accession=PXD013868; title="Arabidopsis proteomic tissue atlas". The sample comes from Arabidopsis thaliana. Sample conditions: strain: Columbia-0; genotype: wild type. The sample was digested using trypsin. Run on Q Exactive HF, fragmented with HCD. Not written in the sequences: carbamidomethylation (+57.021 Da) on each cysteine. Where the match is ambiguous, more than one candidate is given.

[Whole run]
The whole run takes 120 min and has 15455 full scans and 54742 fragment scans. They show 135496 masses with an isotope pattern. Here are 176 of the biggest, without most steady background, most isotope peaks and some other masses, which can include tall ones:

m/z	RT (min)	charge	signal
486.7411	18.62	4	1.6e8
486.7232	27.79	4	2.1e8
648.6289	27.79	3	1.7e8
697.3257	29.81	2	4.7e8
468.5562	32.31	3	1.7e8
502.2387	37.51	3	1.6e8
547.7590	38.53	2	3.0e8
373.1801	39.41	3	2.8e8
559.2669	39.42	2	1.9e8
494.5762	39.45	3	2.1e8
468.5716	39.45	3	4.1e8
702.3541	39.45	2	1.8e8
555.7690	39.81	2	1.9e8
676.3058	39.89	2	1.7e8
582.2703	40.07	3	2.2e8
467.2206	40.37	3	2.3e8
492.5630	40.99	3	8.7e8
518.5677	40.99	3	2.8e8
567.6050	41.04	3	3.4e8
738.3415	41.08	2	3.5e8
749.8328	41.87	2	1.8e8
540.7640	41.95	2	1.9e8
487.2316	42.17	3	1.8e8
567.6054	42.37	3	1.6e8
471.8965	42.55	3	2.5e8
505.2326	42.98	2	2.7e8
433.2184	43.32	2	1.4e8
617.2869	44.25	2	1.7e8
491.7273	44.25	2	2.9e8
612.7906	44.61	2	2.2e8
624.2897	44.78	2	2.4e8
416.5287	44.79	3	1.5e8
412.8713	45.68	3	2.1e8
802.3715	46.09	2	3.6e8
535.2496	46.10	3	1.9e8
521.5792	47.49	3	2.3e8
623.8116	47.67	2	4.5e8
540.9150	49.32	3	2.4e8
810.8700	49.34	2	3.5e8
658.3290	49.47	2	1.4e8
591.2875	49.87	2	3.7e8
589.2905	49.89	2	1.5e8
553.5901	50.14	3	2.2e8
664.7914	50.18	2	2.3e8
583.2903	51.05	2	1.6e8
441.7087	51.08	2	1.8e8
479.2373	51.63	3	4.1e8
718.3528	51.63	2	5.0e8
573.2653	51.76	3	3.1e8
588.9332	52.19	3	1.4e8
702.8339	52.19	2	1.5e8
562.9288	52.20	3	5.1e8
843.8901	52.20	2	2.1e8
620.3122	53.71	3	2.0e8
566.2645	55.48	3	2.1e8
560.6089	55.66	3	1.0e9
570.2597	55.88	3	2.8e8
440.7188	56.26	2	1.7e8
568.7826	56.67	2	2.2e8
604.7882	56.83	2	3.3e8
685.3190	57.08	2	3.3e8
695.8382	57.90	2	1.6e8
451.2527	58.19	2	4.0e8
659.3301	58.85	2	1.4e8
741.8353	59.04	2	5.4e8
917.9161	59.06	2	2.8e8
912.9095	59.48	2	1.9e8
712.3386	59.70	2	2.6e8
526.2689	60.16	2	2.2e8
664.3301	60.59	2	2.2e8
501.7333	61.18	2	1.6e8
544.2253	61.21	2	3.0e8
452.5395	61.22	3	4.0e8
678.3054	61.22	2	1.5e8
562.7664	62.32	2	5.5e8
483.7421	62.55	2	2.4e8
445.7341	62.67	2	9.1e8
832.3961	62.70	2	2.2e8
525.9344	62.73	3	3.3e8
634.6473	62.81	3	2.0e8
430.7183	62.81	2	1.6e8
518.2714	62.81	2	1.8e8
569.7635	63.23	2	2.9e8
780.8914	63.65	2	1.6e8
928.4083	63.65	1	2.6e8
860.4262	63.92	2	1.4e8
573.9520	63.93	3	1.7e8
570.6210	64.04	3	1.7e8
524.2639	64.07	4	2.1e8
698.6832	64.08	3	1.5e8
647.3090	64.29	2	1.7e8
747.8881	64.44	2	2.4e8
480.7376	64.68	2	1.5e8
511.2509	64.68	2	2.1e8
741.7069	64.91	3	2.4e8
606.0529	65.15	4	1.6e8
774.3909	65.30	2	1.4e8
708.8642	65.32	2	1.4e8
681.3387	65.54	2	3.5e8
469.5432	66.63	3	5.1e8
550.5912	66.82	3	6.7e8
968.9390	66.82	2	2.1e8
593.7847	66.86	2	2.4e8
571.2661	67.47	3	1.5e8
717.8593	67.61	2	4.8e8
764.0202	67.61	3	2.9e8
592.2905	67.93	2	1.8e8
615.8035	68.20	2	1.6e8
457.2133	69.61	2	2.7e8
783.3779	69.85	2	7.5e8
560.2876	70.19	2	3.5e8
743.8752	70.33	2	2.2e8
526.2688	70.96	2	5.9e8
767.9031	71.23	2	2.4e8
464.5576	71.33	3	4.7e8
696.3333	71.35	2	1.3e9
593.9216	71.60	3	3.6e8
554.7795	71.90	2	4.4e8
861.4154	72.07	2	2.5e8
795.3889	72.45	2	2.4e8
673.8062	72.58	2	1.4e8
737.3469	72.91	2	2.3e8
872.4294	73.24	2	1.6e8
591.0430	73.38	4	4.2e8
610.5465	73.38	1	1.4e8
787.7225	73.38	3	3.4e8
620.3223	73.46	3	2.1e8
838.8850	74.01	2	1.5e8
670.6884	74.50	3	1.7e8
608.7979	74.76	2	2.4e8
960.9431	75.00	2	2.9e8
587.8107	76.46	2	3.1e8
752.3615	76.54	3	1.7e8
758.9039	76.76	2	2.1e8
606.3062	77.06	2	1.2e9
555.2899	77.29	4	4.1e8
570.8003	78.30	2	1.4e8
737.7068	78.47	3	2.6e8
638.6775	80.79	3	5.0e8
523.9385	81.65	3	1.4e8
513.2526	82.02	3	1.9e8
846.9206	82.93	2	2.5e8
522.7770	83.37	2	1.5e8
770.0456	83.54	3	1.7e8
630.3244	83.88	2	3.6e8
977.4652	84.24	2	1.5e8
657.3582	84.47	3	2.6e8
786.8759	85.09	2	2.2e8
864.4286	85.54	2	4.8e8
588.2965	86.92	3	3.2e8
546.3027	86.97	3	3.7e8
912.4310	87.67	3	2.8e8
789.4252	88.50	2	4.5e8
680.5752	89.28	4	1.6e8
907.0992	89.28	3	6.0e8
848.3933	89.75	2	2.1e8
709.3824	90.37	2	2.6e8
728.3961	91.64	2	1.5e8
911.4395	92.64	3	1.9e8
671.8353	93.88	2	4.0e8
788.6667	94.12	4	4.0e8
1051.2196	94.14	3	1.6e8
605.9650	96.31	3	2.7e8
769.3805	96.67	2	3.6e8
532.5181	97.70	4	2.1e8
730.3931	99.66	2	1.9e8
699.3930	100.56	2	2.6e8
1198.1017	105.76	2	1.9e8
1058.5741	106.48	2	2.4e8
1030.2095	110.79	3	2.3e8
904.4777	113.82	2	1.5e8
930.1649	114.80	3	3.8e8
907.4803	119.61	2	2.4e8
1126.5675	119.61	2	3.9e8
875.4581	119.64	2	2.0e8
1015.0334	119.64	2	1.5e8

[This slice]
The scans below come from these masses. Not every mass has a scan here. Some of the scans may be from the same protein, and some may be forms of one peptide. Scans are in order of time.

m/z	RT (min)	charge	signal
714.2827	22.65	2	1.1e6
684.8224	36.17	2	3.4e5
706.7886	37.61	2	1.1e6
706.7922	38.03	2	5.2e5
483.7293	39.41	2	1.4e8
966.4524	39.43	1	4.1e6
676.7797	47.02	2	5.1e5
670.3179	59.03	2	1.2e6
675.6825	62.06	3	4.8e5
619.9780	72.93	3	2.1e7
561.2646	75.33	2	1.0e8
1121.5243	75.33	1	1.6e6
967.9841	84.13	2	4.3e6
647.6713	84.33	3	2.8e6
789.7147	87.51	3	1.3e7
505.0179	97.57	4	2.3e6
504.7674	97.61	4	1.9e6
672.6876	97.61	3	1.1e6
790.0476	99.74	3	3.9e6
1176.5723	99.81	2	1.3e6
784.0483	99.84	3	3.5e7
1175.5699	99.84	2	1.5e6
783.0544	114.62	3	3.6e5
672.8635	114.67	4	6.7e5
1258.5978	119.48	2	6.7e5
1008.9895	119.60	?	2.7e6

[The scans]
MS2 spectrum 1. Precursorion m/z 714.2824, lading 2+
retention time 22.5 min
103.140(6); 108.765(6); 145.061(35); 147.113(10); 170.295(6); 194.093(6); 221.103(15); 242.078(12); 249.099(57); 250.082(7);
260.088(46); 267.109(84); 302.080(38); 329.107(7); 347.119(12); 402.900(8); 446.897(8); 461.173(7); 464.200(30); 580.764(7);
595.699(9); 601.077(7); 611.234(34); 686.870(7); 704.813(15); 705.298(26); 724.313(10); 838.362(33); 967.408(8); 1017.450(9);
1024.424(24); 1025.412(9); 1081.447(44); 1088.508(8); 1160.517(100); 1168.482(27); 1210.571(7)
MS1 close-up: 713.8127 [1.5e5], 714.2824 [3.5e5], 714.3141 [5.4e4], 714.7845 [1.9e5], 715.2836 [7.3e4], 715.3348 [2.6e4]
Assignment: SGDSGGENLM(ox)DSDK [near certain]
Source protein: hypothetical protein (AT9943_LOCUS960, A0A7G2DQ29)
Peak assignments:
- 147.113: y1
- 464.200: y4
- 611.234: y5
- 724.313: y6
- 838.362: y7
- 967.408: y8
- 1024.424: y9
- 1081.447: y10
- 1168.482: y11
- 145.061: b2
- 260.088: b3
- 347.119: b4
- 1017.450: y10-CH4SO
- 242.078: b3-H2O
- 329.107: b4-H2O

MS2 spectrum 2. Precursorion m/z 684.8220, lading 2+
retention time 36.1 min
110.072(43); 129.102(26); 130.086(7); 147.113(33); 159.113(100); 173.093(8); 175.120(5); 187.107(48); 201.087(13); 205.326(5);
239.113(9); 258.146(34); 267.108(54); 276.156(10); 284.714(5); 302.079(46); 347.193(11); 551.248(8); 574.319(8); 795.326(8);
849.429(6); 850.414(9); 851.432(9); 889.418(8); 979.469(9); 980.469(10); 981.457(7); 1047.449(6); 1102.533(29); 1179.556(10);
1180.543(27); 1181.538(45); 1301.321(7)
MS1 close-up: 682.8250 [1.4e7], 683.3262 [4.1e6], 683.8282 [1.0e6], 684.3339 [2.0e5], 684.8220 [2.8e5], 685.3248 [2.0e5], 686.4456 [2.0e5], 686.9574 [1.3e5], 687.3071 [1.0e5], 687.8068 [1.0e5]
Assignment: HENVAEDLNAEK [near certain]
Source protein: Protein REPRESSOR OF SILENCING 3 (ROS3, Q9FGT1)
Peak assignments:
- 147.113: y1
- 276.156: y2
- 347.193: y3
- 574.319: y5
- 889.418: y8
- 1102.533: y10
- 267.108: b2
- 551.248: b5
- 795.326: b7
- 129.102: y1-H2O
- 130.086: y1-NH3
- 258.146: y2-H2O
- 239.113: a2
- 110.072: imm. H

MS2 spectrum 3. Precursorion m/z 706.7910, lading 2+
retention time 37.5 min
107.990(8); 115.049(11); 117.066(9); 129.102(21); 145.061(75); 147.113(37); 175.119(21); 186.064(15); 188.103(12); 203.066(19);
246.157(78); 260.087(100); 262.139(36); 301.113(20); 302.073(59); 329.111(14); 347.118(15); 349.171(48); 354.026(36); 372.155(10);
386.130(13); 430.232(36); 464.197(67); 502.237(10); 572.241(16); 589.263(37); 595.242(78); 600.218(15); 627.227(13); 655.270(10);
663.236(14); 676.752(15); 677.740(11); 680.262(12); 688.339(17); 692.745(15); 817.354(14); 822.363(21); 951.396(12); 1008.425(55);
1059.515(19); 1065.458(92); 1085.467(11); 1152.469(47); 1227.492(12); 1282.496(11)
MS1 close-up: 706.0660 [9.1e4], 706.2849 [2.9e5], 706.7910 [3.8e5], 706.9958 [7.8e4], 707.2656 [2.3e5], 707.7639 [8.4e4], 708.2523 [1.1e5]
Assignment: SGDSGGENLMDSDK selected as M+1 [near certain]
Source protein: hypothetical protein (AT9943_LOCUS960, A0A7G2DQ29)
Peak assignments:
- 147.113: y1
- 262.139: y2
- 349.171: y3
- 464.197: y4
- 595.242: y5
- 822.363: y7
- 951.396: y8
- 1008.425: y9
- 1065.458: y10
- 1152.469: y11
- 145.061: b2
- 260.087: b3
- 347.118: b4
- 129.102: y1-H2O
- 329.111: b4-H2O
- 386.130: b5-H2O
- 117.066: a2
- 115.049: internal GG
- 203.066: internal DS
- 301.113: internal GEN

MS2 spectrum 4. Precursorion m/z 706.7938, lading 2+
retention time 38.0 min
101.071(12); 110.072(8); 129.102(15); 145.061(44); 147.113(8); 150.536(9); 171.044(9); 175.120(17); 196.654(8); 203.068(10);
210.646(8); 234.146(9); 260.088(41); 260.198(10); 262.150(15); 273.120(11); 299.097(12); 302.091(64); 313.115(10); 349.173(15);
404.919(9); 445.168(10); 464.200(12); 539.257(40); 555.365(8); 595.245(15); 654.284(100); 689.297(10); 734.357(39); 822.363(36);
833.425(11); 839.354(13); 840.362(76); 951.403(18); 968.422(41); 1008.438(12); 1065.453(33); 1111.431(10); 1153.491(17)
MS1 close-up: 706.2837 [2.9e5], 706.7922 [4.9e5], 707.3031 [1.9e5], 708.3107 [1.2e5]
Assignment: SGDSGGENLMDSDK selected as M+1 [very likely]
Source protein: hypothetical protein (AT9943_LOCUS960, A0A7G2DQ29)
Peak assignments:
- 147.113: y1
- 349.173: y3
- 464.200: y4
- 595.245: y5
- 822.363: y7
- 951.403: y8
- 1008.438: y9
- 1065.453: y10
- 145.061: b2
- 260.088: b3
- 129.102: y1-H2O

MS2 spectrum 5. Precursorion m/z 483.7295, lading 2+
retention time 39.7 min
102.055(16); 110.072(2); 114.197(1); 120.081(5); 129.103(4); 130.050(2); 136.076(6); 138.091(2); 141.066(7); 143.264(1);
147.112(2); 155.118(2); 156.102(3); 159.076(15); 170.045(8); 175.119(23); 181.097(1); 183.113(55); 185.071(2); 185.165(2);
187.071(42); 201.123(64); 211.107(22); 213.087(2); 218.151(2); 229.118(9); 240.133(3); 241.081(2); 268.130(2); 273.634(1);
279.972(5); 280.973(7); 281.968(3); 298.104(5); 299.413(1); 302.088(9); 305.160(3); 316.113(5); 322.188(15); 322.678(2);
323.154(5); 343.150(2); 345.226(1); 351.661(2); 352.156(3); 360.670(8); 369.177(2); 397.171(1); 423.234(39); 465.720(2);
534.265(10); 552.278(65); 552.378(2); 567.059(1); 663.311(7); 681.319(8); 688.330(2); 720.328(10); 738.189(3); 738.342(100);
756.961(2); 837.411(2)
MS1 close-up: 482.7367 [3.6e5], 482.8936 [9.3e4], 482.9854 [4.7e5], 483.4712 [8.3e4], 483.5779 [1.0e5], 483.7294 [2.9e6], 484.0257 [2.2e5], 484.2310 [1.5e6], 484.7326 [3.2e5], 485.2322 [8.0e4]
Assignment: EVGEETFR [near certain]
Source protein: Threonine dehydratase biosynthetic, chloroplastic (OMR1, Q9ZSS6)
Peak assignments:
- 175.119: y1
- 322.188: y2
- 423.234: y3
- 552.278: y4
- 681.319: y5
- 738.342: y6
- 837.411: y7
- 229.118: b2
- 305.160: y2-NH3
- 534.265: y4-H2O
- 663.311: y5-H2O
- 720.328: y6-H2O
- 360.670: y6-H2O^2+
- 211.107: b2-H2O
- 268.130: b3-H2O
- 397.171: b4-H2O
- 102.055: a1
- 201.123: a2
- 159.076: internal GE-CO
- 187.071: internal GE
- 298.104: internal GEE-H2O
- 316.113: internal GEE
- 120.081: imm. F

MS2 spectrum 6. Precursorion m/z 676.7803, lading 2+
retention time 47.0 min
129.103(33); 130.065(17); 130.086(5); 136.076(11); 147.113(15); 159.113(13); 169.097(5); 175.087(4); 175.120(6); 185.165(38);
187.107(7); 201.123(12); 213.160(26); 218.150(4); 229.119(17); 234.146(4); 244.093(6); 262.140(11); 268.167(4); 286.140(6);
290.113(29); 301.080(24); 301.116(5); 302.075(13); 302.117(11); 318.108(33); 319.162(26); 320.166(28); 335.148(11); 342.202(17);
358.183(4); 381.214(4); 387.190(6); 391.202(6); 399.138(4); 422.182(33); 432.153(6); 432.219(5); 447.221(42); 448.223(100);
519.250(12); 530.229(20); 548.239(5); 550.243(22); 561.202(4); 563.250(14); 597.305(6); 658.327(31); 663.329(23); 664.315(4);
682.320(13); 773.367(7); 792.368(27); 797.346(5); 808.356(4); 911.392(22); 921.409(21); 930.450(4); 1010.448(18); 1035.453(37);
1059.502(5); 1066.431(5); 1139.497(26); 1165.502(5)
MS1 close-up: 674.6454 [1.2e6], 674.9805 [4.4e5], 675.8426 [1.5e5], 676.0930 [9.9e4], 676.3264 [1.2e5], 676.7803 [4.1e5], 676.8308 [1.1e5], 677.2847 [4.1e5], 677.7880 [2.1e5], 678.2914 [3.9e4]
Assignment: DW(ox)NEELQSCR [likely]
Source protein: Clustered mitochondria protein (FMT, F4J5S1), if the peptide is right
Peak assignments:
- 175.120: y1
- 335.148: y2
- 422.182: y3
- 550.243: y4
- 663.329: y5
- 792.368: y6
- 921.409: y7
- 1035.453: y8
- 318.108: b2
- 432.153: b3
- 561.202: b4
- 290.113: a2

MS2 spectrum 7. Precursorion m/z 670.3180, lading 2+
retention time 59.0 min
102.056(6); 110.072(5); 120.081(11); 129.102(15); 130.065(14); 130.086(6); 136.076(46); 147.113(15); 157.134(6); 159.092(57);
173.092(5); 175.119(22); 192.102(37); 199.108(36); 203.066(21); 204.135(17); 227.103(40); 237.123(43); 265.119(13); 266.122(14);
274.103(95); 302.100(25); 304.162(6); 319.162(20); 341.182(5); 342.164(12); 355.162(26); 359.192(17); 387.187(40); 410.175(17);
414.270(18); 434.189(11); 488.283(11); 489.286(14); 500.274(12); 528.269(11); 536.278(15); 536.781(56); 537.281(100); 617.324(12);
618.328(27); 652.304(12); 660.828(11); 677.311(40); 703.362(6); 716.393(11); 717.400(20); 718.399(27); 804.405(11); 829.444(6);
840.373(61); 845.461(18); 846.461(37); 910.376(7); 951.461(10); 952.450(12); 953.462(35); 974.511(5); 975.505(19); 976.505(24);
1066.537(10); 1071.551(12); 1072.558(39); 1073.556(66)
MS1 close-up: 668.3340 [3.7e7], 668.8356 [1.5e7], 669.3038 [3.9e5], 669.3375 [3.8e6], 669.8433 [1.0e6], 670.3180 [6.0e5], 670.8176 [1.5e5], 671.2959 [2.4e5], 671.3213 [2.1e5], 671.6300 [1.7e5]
Assignment: SDALLYGSVDN(deam)GK [near certain]
Source protein: Clustered mitochondria protein (FMT, F4J5S1)
Peak assignments:
- 147.113: y1
- 204.135: y2
- 319.162: y3
- 434.189: y4
- 677.311: y7
- 840.373: y8
- 953.462: y9
- 1066.537: y10
- 203.066: b2
- 274.103: b3
- 387.187: b4
- 500.274: b5
- 129.102: y1-H2O
- 130.086: y1-NH3
- 359.192: a4
- 136.076: imm. Y

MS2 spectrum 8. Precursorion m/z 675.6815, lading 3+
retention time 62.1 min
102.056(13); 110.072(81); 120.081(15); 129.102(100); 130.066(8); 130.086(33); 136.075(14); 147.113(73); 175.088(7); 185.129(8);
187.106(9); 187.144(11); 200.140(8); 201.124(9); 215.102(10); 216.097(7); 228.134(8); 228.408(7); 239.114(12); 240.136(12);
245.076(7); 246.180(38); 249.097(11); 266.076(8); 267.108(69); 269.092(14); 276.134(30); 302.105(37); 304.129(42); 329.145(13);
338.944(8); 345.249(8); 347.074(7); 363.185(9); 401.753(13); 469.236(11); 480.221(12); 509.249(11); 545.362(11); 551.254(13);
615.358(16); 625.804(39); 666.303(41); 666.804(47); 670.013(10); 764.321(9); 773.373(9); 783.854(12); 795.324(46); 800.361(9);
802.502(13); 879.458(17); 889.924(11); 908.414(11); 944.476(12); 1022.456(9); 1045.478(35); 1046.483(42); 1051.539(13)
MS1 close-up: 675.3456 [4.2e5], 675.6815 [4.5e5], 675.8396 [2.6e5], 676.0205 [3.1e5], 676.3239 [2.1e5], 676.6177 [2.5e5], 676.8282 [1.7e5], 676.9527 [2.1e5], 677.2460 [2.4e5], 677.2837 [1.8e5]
Assignment: HENVAEDLNAEKESLVVK selected as M+1 [near certain]
Source protein: Protein REPRESSOR OF SILENCING 3 (ROS3, Q9FGT1)
Peak assignments:
- 147.113: y1
- 246.180: y2
- 345.249: y3
- 545.362: y5
- 802.502: y7
- 401.753: y7^2+
- 615.358: y11^2+
- 879.458: y16^2+
- 267.108: b2
- 480.221: b4
- 551.254: b5
- 276.134: b5^2+
- 795.324: b7
- 908.414: b8
- 1022.456: b9
- 783.854: b14^2+
- 889.924: b16^2+
- 129.102: y1-H2O
- 130.086: y1-NH3
- 249.097: b2-H2O
- 666.804: b12-H2O^2+
- 239.114: a2
- 200.140: internal LN-CO
- 201.124: internal SL
- 228.134: internal LN
- 245.076: internal ED
- 102.056: imm. E
- 110.072: imm. H

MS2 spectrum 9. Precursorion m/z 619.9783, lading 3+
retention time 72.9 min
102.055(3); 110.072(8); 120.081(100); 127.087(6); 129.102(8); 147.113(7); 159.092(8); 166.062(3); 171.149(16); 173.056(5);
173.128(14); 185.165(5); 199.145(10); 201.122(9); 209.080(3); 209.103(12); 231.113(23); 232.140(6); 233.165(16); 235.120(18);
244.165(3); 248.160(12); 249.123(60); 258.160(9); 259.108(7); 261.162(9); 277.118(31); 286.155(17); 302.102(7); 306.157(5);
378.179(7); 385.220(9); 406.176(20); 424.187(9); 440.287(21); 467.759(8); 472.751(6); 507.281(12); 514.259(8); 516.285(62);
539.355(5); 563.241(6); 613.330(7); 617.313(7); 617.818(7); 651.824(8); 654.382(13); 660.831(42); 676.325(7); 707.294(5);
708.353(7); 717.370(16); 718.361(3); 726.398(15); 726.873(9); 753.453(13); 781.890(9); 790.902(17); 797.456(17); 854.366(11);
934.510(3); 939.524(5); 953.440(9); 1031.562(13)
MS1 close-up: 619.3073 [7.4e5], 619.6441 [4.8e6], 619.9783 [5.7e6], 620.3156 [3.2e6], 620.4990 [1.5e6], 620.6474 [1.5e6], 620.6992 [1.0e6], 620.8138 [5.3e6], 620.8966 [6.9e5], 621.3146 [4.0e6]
Assignment: EFFLSSDPHALVEHTK selected as M+1 [near certain]
Source protein: Glutamine--fructose-6-phosphate aminotransferase [isomerizing] 1 (GFAT1, Q9LIP9)
Peak assignments:
- 147.113: y1
- 248.160: y2
- 385.220: y3
- 514.259: y4
- 613.330: y5
- 797.456: y7
- 934.510: y8
- 467.759: y8^2+
- 1031.562: y9
- 516.285: y9^2+
- 617.313: y11^2+
- 660.831: y12^2+
- 717.370: y13^2+
- 790.902: y14^2+
- 277.118: b2
- 424.187: b3
- 129.102: y1-H2O
- 507.281: y9-H2O^2+
- 651.824: y12-H2O^2+
- 259.108: b2-H2O
- 406.176: b3-H2O
- 102.055: a1
- 249.123: a2
- 173.128: internal LS-CO
- 201.122: internal LS
- 209.103: internal HA
- 233.165: internal FL-CO
- 235.120: internal PH
- 261.162: internal FL
- 306.157: internal PHA
- 110.072: imm. H
- 120.081: imm. F
- 617.818: y11^2+ isotope

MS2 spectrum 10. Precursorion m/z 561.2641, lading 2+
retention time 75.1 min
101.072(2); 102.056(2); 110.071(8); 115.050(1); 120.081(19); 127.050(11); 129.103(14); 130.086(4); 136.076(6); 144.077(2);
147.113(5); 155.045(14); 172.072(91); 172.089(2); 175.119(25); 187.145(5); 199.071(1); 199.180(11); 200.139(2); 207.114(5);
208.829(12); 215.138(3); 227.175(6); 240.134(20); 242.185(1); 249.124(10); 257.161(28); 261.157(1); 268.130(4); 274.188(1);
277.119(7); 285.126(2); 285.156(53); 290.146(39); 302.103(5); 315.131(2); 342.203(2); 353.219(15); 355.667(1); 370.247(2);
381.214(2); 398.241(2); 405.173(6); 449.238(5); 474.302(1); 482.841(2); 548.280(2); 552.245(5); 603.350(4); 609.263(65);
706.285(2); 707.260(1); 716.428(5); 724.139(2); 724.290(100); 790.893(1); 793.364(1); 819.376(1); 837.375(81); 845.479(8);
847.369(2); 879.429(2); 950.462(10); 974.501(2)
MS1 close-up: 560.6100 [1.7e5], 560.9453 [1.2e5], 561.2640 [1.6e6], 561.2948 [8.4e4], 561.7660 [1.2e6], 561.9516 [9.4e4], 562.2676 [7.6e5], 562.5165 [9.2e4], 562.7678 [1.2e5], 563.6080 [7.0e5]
Assignment: GNILDGFDDR [near certain]
Source protein: Flavonol 3-O-glucosyltransferase UGT89B1 (UGT89B1, Q9C9B0)
Peak assignments:
- 175.119: y1
- 290.146: y2
- 405.173: y3
- 552.245: y4
- 609.263: y5
- 724.290: y6
- 837.375: y7
- 950.462: y8
- 172.072: b2
- 285.156: b3
- 398.241: b4
- 706.285: y6-H2O
- 707.260: y6-NH3
- 155.045: b2-NH3
- 268.130: b3-NH3
- 381.214: b4-NH3
- 144.077: a2
- 257.161: a3
- 370.247: a4
- 199.180: internal IL-CO
- 227.175: internal IL
- 342.203: internal ILD
- 120.081: imm. F

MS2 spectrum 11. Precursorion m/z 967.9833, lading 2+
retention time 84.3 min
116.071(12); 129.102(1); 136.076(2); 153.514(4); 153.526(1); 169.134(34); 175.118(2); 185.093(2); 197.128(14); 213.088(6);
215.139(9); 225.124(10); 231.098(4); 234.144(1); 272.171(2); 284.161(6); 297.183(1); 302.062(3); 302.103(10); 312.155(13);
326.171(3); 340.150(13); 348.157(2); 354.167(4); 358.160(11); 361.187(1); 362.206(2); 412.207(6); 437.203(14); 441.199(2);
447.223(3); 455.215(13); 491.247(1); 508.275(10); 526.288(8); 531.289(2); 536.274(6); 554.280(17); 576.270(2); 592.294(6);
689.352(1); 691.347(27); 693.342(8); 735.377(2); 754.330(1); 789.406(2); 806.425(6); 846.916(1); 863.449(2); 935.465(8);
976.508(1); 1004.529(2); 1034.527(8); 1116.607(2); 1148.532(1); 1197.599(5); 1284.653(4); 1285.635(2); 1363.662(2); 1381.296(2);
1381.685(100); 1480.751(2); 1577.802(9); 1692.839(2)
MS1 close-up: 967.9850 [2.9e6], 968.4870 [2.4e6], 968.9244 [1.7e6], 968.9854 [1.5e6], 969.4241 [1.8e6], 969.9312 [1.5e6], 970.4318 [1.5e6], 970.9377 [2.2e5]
Assignment: ELDPVPSYVELTTEQSK [near certain]
Source protein: Symplekin (AXX17_At1g27980, A0A178WK22)
Peak assignments:
- 234.144: y2
- 362.206: y3
- 491.247: y4
- 592.294: y5
- 693.342: y6
- 806.425: y7
- 935.465: y8
- 1034.527: y9
- 1197.599: y10
- 1381.685: y12
- 691.347: y12^2+
- 1480.751: y13
- 1577.802: y14
- 789.406: y14^2+
- 1692.839: y15
- 846.916: y15^2+
- 358.160: b3
- 455.215: b4
- 554.280: b5
- 129.102: y1-H2O
- 1363.662: y12-H2O
- 225.124: b2-H2O
- 340.150: b3-H2O
- 437.203: b4-H2O
- 536.274: b5-H2O
- 215.139: a2
- 526.288: a5
- 169.134: internal PV-CO
- 185.093: internal PS
- 197.128: internal PV
- 213.088: internal DP
- 231.098: internal TE
- 284.161: internal VPS
- 312.155: internal DPV
- 326.171: internal LDP
- 348.157: internal PSY
- 447.223: internal VPSY
- 576.270: internal PSYVE
- 689.352: internal PSYVEL
- 136.076: imm. Y

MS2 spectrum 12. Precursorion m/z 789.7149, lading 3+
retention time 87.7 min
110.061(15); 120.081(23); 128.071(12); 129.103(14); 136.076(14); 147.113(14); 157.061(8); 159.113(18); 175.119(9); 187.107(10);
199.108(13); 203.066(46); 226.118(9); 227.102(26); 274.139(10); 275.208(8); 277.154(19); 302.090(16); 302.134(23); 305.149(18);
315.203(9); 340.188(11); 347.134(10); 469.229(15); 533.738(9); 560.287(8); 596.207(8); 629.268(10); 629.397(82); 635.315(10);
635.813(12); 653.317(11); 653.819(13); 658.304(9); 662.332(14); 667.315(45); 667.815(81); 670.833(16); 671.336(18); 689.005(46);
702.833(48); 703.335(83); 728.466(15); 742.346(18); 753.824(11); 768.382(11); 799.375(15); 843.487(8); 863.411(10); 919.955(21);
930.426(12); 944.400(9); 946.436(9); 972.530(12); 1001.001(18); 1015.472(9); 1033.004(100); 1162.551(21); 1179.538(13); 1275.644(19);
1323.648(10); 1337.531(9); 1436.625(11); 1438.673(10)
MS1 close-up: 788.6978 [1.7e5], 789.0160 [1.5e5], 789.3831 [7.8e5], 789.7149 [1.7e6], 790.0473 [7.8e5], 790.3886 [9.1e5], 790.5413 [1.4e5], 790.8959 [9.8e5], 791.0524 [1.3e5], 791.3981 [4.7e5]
Assignment: SDVPELECLGFM(ox)EDVPGSLKK selected as M+1 [near certain]
Source protein: Clustered mitochondria protein (FMT, F4J5S1)
Peak assignments:
- 147.113: y1
- 275.208: y2
- 629.397: y6
- 315.203: y6^2+
- 728.466: y7
- 843.487: y8
- 972.530: y9
- 560.287: y10^2+
- 1323.648: y12
- 662.332: y12^2+
- 863.411: y15^2+
- 919.955: y16^2+
- 1033.004: y18^2+
- 689.005: y18^3+
- 203.066: b2
- 302.134: b3
- 129.103: y1-H2O
- 653.819: y12-NH3^2+
- 1001.001: y18-CH4SO^2+
- 274.139: a3
- 340.188: internal PEL
- 469.229: internal PELE
- 742.346: internal PELECL
- 120.081: imm. F

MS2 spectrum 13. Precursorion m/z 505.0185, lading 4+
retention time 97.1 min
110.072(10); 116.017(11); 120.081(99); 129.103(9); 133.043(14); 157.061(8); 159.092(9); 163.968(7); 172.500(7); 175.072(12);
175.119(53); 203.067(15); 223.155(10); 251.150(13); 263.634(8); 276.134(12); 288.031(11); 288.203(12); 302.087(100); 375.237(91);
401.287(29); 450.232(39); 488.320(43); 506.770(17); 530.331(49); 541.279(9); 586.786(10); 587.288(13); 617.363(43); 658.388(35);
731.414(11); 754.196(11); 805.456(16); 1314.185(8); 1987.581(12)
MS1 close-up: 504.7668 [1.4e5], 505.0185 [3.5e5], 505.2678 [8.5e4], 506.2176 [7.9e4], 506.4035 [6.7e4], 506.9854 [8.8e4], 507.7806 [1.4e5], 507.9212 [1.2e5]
Assignment: HLPHLWDLCLNEITVR selected as M+1 [near certain]
Source protein: Clustered mitochondria protein (FMT, F4J5S1)
Peak assignments:
- 175.119: y1
- 375.237: y3
- 488.320: y4
- 617.363: y5
- 731.414: y6
- 251.150: b2
- 450.232: b7^2+
- 506.770: b8^2+
- 586.786: b9^2+
- 223.155: a2
- 110.072: imm. H
- 133.043: imm. C(cam)
- 159.092: imm. W
- 587.288: b9^2+ isotope

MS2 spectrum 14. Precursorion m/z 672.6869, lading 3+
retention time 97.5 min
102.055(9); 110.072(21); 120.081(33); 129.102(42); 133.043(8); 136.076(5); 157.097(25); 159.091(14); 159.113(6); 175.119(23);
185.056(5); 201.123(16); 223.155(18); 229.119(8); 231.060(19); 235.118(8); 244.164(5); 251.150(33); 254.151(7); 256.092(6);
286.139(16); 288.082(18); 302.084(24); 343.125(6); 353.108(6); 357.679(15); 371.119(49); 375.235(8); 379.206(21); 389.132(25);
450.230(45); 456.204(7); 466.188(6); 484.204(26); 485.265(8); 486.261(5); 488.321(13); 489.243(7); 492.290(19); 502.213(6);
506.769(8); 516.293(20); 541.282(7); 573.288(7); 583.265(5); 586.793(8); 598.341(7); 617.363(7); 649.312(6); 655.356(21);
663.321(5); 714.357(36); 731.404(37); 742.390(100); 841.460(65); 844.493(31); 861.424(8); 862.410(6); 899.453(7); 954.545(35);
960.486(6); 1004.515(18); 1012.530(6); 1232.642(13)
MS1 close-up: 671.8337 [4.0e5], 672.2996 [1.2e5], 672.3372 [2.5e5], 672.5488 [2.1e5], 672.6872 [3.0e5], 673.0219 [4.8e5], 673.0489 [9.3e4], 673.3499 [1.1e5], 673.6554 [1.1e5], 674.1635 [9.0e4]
Assignment: HLPHLWDLCLNEITVR [near certain]
Source protein: Clustered mitochondria protein (FMT, F4J5S1)
Peak assignments:
- 175.119: y1
- 375.235: y3
- 488.321: y4
- 617.363: y5
- 731.404: y6
- 844.493: y7
- 1004.515: y8
- 1232.642: y10
- 251.150: b2
- 485.265: b4
- 598.341: b5
- 899.453: b7
- 450.230: b7^2+
- 1012.530: b8
- 506.769: b8^2+
- 586.793: b9^2+
- 223.155: a2
- 649.312: internal PHLWD
- 102.055: imm. E
- 110.072: imm. H
- 133.043: imm. C(cam)
- 159.091: imm. W

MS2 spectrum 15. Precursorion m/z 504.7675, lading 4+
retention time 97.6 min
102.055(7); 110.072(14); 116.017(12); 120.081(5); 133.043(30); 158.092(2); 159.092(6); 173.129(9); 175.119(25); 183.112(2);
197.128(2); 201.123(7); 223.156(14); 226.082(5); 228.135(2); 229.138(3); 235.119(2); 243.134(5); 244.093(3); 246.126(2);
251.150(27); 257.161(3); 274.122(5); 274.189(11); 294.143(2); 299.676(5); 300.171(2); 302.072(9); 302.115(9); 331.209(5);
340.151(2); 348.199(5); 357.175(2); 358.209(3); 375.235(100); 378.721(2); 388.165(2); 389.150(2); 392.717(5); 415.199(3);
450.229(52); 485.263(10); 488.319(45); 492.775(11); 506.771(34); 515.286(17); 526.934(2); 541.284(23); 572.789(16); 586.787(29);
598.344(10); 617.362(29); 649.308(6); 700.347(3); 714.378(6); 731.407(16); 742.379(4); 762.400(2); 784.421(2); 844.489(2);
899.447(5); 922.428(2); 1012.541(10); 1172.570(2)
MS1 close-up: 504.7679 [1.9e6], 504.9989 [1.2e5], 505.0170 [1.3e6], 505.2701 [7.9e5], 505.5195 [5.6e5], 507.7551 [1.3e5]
The same neutral mass as scan 14, in a different charge state and at about the same time. Shared peaks include that scan's b8^2+, b9^2+, y1, y3, y4, y5, y6 and y7.
Assignment: HLPHLWDLCLNEITVR [near certain]
Source protein: Clustered mitochondria protein (FMT, F4J5S1)
Peak assignments:
- 175.119: y1
- 274.189: y2
- 375.235: y3
- 488.319: y4
- 617.362: y5
- 731.407: y6
- 844.489: y7
- 251.150: b2
- 348.199: b3
- 485.263: b4
- 243.134: b4^2+
- 598.344: b5
- 299.676: b5^2+
- 784.421: b6
- 392.717: b6^2+
- 899.447: b7
- 450.229: b7^2+
- 1012.541: b8
- 506.771: b8^2+
- 1172.570: b9
- 586.787: b9^2+
- 700.347: b11^2+
- 158.092: y1-NH3
- 257.161: y2-NH3
- 358.209: y3-NH3
- 714.378: y6-NH3
- 223.156: a2
- 173.129: internal TV-CO
- 183.112: internal TV-H2O
- 201.123: internal TV
- 226.082: internal NE-H2O
- 228.135: internal LN
- 235.119: internal PH
- 244.093: internal NE
- 246.126: internal LC-CO
- 274.122: internal LC
- 300.171: internal LW
- 302.115: internal WD
- 357.175: internal LNE
- 388.165: internal CLN
- 389.150: internal DLC
- 415.199: internal LWD
- 649.308: internal PHLWD
- 102.055: imm. E
- 110.072: imm. H
- 133.043: imm. C(cam)
- 159.092: imm. W

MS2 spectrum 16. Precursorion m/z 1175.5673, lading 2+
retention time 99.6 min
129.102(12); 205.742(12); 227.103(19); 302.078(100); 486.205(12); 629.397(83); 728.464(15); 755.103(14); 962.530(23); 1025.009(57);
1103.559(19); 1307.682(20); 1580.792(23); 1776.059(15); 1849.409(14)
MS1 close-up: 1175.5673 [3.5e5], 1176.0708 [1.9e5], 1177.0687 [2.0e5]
Assignment: SDVPELECLGFMEDVPGSLKK [very likely]
Source protein: Clustered mitochondria protein (FMT, F4J5S1)
Peak assignments:
- 629.397: y6
- 728.464: y7
- 1103.559: y10
- 1307.682: y12
- 1580.792: y14
- 1025.009: y18^2+
- 129.102: y1-H2O
- 227.103: internal PE

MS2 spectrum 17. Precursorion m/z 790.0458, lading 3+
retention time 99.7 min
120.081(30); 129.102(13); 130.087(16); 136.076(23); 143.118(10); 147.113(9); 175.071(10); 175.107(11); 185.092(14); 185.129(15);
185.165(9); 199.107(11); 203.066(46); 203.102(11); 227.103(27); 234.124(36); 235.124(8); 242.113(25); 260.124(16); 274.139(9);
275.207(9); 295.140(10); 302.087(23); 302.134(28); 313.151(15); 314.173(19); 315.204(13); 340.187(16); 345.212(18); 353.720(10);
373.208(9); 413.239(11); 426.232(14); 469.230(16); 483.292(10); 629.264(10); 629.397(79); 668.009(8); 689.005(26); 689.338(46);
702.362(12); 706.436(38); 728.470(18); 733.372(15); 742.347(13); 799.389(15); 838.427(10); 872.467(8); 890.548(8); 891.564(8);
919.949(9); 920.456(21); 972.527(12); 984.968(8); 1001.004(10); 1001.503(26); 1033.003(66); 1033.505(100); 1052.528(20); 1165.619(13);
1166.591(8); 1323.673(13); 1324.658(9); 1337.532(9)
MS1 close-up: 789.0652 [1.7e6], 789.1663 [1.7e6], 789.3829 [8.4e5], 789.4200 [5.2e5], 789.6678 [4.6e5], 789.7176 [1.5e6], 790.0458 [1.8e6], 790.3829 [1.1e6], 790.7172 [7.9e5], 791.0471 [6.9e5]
Assignment: SDVPELECLGFM(ox)EDVPGSLKK selected as M+2 [very likely]
Source protein: Clustered mitochondria protein (FMT, F4J5S1)
Peak assignments:
- 147.113: y1
- 275.207: y2
- 629.397: y6
- 315.204: y6^2+
- 728.470: y7
- 972.527: y9
- 1323.673: y12
- 919.949: y16^2+
- 1033.003: y18^2+
- 689.005: y18^3+
- 203.066: b2
- 302.134: b3
- 129.102: y1-H2O
- 130.087: y1-NH3
- 413.239: y8-H2O^2+
- 1001.004: y18-CH4SO^2+
- 175.071: a2
- 274.139: a3
- 242.113: internal PGS
- 340.187: internal PEL
- 469.230: internal PELE
- 483.292: internal PGSLK
- 742.347: internal PELECL
- 120.081: imm. F
- 689.338: y18^3+ isotope
- 920.456: y16^2+ isotope
- 1001.503: y18-CH4SO^2+ isotope
- 1033.505: y18^2+ isotope

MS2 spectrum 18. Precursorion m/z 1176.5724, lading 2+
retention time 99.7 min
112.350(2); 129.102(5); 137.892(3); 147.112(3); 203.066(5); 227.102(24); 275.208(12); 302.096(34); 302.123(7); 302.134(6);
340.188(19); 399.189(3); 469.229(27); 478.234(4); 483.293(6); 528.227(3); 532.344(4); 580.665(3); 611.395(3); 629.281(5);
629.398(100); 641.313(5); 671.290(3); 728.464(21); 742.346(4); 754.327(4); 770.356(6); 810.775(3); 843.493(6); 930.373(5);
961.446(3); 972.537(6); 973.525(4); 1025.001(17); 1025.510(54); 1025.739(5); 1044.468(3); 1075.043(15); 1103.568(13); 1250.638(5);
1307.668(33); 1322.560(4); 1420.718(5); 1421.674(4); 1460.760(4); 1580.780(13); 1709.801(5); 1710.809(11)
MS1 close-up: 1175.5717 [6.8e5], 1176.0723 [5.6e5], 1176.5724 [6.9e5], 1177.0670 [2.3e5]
Assignment: SDVPELECLGFMEDVPGSLKK selected as M+2 [near certain]
Source protein: Clustered mitochondria protein (FMT, F4J5S1)
Peak assignments:
- 147.112: y1
- 275.208: y2
- 532.344: y5
- 629.398: y6
- 728.464: y7
- 843.493: y8
- 972.537: y9
- 1103.568: y10
- 1250.638: y11
- 1307.668: y12
- 1580.780: y14
- 1709.801: y15
- 1025.001: y18^2+
- 203.066: b2
- 302.134: b3
- 399.189: b4
- 528.227: b5
- 641.313: b6
- 770.356: b7
- 930.373: b8
- 129.102: y1-H2O
- 611.395: y6-H2O
- 227.102: internal PE
- 340.188: internal PEL
- 469.229: internal PELE
- 483.293: internal PGSLK
- 742.346: internal PELECL
- 1025.510: y18^2+ isotope
- 1710.809: y15 isotope

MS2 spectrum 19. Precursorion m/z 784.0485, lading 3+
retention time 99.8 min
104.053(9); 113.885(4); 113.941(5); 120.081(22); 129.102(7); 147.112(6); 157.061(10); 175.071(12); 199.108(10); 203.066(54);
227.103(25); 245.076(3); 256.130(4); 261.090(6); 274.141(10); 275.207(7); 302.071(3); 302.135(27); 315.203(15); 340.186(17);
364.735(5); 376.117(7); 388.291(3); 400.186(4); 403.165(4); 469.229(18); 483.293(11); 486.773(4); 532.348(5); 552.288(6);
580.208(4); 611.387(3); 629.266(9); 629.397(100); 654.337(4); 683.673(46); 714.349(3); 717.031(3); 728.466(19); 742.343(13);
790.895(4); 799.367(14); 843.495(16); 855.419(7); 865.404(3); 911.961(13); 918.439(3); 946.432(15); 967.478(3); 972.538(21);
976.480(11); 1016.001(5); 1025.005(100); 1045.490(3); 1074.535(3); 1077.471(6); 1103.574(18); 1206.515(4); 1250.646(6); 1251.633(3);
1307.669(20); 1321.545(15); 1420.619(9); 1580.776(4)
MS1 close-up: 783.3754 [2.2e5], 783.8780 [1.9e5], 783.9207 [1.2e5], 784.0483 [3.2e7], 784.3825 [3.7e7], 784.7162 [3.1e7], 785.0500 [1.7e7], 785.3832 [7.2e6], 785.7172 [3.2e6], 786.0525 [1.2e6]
Same neutral mass as scan 16, at another charge and at about the same time. The peaks in common include scan 16's y6, y7, y10, y12, y14 and y18^2+.
Assignment: SDVPELECLGFMEDVPGSLKK [near certain]
Source protein: Clustered mitochondria protein (FMT, F4J5S1)
Peak assignments:
- 147.112: y1
- 275.207: y2
- 388.291: y3
- 532.348: y5
- 629.397: y6
- 315.203: y6^2+
- 728.466: y7
- 364.735: y7^2+
- 843.495: y8
- 972.538: y9
- 486.773: y9^2+
- 1103.574: y10
- 552.288: y10^2+
- 1250.646: y11
- 1307.669: y12
- 654.337: y12^2+
- 1580.776: y14
- 790.895: y14^2+
- 855.419: y15^2+
- 911.961: y16^2+
- 976.480: y17^2+
- 1025.005: y18^2+
- 683.673: y18^3+
- 1074.535: y19^2+
- 203.066: b2
- 302.135: b3
- 129.102: y1-H2O
- 611.387: y6-H2O
- 967.478: y17-H2O^2+
- 1016.001: y18-H2O^2+
- 175.071: a2
- 274.141: a3
- 199.108: internal PE-CO
- 227.103: internal PE
- 245.076: internal ED
- 261.090: internal ME
- 340.186: internal PEL
- 376.117: internal MED
- 403.165: internal LEC
- 469.229: internal PELE
- 483.293: internal PGSLK
- 742.343: internal PELECL
- 104.053: imm. M
- 120.081: imm. F

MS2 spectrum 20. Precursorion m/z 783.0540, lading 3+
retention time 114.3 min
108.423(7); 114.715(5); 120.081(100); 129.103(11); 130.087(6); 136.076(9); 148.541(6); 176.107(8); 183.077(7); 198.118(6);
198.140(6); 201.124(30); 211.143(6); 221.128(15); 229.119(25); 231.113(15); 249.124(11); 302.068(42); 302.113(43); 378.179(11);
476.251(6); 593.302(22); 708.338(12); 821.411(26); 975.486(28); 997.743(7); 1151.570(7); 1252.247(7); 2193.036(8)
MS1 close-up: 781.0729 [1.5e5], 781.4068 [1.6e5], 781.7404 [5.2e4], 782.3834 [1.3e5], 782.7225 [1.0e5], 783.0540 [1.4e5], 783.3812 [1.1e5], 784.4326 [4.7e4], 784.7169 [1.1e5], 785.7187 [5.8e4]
Assignment: FTFPERPGALM(ox)NFLDSFSPR selected as M+2 [very likely]
Source protein: Threonine dehydratase biosynthetic, chloroplastic (OMR1, Q9ZSS6)
Peak assignments:
- 593.302: y5
- 708.338: y6
- 821.411: y7
- 975.486: y17^2+
- 249.124: b2
- 231.113: b2-H2O
- 378.179: b3-H2O
- 221.128: a2
- 201.124: internal LD-CO
- 229.119: internal LD
- 120.081: imm. F

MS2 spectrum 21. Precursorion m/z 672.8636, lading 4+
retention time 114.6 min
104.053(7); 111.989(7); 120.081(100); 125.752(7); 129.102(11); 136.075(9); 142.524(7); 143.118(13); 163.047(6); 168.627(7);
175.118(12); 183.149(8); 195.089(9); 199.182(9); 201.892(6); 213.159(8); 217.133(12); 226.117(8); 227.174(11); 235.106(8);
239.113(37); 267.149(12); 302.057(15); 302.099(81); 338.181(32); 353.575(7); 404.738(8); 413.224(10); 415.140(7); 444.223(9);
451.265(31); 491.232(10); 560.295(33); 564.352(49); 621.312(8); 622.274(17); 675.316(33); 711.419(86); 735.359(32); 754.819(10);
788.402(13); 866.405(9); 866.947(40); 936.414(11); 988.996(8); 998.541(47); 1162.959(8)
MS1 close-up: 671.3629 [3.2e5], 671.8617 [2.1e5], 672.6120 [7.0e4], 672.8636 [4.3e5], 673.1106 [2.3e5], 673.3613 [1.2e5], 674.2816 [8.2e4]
Assignment: THVLIFPFPAQGHMIPLLDFTHR selected as M+1 [near certain]
Source protein: Flavonol 3-O-glucosyltransferase UGT89B1 (UGT89B1, Q9C9B0)
Peak assignments:
- 175.118: y1
- 413.224: y3
- 560.295: y4
- 675.316: y5
- 788.402: y6
- 998.541: y8
- 866.947: y15^2+
- 988.996: y17^2+
- 239.113: b2
- 338.181: b3
- 451.265: b4
- 564.352: b5
- 711.419: b6
- 404.738: b7^2+
- 217.133: b4-H2O^2+
- 195.089: internal GH
- 199.182: internal LI-CO
- 213.159: internal VL
- 227.174: internal LI
- 444.223: internal FPAQ
- 491.232: internal PAQGH
- 622.274: internal PAQGHM
- 104.053: imm. M
- 120.081: imm. F

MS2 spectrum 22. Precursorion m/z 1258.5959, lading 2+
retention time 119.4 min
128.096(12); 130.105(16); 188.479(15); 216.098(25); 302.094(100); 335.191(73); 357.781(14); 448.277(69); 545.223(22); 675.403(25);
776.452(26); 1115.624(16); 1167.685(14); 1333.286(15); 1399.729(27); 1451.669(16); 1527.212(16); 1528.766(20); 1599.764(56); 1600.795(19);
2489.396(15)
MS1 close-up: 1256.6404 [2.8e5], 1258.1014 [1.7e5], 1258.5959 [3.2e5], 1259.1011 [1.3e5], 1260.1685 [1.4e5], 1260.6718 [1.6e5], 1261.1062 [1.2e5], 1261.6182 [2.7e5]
Assignment: TNEAENGSIAEAM(ox)EYLTNILSTK selected as M+1 [likely]; alternatively TNEAEN(deam)GSIAEAM(ox)EYLTNILSTK [long shot]
Either deamidation, or the instrument picked a heavier isotope.
Source protein: Threonine dehydratase biosynthetic, chloroplastic (OMR1, Q9ZSS6)
Peak assignments for the leading candidate:
- 335.191: y3
- 448.277: y4
- 675.403: y6
- 776.452: y7
- 1399.729: y12
- 1528.766: y13
- 1599.764: y14
- 216.098: b2
- 545.223: b5

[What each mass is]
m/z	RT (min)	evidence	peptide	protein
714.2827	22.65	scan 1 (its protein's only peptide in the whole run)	SGDSGGENLM(ox)DSDK	hypothetical protein (A0A7G2DQ29) (rests on one peptide)
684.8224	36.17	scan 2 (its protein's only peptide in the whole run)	HENVAEDLNAEK	ROS3 (rests on one peptide)
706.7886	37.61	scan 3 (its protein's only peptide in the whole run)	SGDSGGENLMDSDK selected as M+1	hypothetical protein (A0A7G2DQ29) (rests on one peptide)
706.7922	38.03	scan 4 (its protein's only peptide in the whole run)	SGDSGGENLMDSDK selected as M+1	hypothetical protein (A0A7G2DQ29) (rests on one peptide)
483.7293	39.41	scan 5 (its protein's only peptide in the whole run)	EVGEETFR	OMR1 (rests on one peptide)
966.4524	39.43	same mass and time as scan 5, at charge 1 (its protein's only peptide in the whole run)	EVGEETFR	OMR1 (rests on one peptide)
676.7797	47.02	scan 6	DW(ox)NEELQSCR (uncertain)	FMT, if the peptide is right
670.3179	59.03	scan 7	SDALLYGSVDN(deam)GK	FMT
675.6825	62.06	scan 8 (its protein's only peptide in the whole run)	HENVAEDLNAEKESLVVK selected as M+1	ROS3 (rests on one peptide)
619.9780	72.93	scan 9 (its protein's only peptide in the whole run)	EFFLSSDPHALVEHTK selected as M+1	GFAT1 (rests on one peptide)
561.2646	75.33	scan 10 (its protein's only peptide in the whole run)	GNILDGFDDR	UGT89B1 (rests on one peptide)
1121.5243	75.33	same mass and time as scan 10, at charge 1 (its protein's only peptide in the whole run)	GNILDGFDDR	UGT89B1 (rests on one peptide)
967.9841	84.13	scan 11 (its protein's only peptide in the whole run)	ELDPVPSYVELTTEQSK	Symplekin (A0A178WK22) (rests on one peptide)
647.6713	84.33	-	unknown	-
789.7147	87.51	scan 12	SDVPELECLGFM(ox)EDVPGSLKK selected as M+1	FMT
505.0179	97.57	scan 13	HLPHLWDLCLNEITVR selected as M+1	FMT
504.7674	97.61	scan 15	HLPHLWDLCLNEITVR	FMT
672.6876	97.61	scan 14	HLPHLWDLCLNEITVR	FMT
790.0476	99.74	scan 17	SDVPELECLGFM(ox)EDVPGSLKK selected as M+2	FMT
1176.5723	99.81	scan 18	SDVPELECLGFMEDVPGSLKK selected as M+2	FMT
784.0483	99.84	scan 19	SDVPELECLGFMEDVPGSLKK	FMT
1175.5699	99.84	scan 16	SDVPELECLGFMEDVPGSLKK	FMT
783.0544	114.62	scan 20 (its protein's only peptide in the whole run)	FTFPERPGALM(ox)NFLDSFSPR selected as M+2	OMR1 (rests on one peptide)
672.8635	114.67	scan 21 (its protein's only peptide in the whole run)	THVLIFPFPAQGHMIPLLDFTHR selected as M+1	UGT89B1 (rests on one peptide)
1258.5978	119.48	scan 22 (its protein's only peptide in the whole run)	TNEAENGSIAEAM(ox)EYLTNILSTK selected as M+1 (uncertain)	OMR1 (rests on one peptide)
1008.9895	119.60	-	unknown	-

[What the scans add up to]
- Scans 2 and 8: 2 peptides of Protein REPRESSOR OF SILENCING 3 (ROS3, Q9FGT1). These scans cover residues 558-575 of its 748 residues.
- Scans 5, 20 and 22: 3 peptides of Threonine dehydratase biosynthetic, chloroplastic (OMR1, Q9ZSS6). These scans cover residues 81-103, 326-333 and 516-535 of its 592 residues.
- Scans 7, 12, 13, 14, 15, 16, 17, 18 and 19: 3 peptides of Clustered mitochondria protein (FMT, F4J5S1). These scans cover residues 238-258, 590-602 and 845-860 of its 1407 residues. Scan 6 may belong here too.
- Scans 10 and 21: 2 peptides of Flavonol 3-O-glucosyltransferase UGT89B1 (UGT89B1, Q9C9B0). These scans cover residues 13-35 and 327-336 of its 473 residues.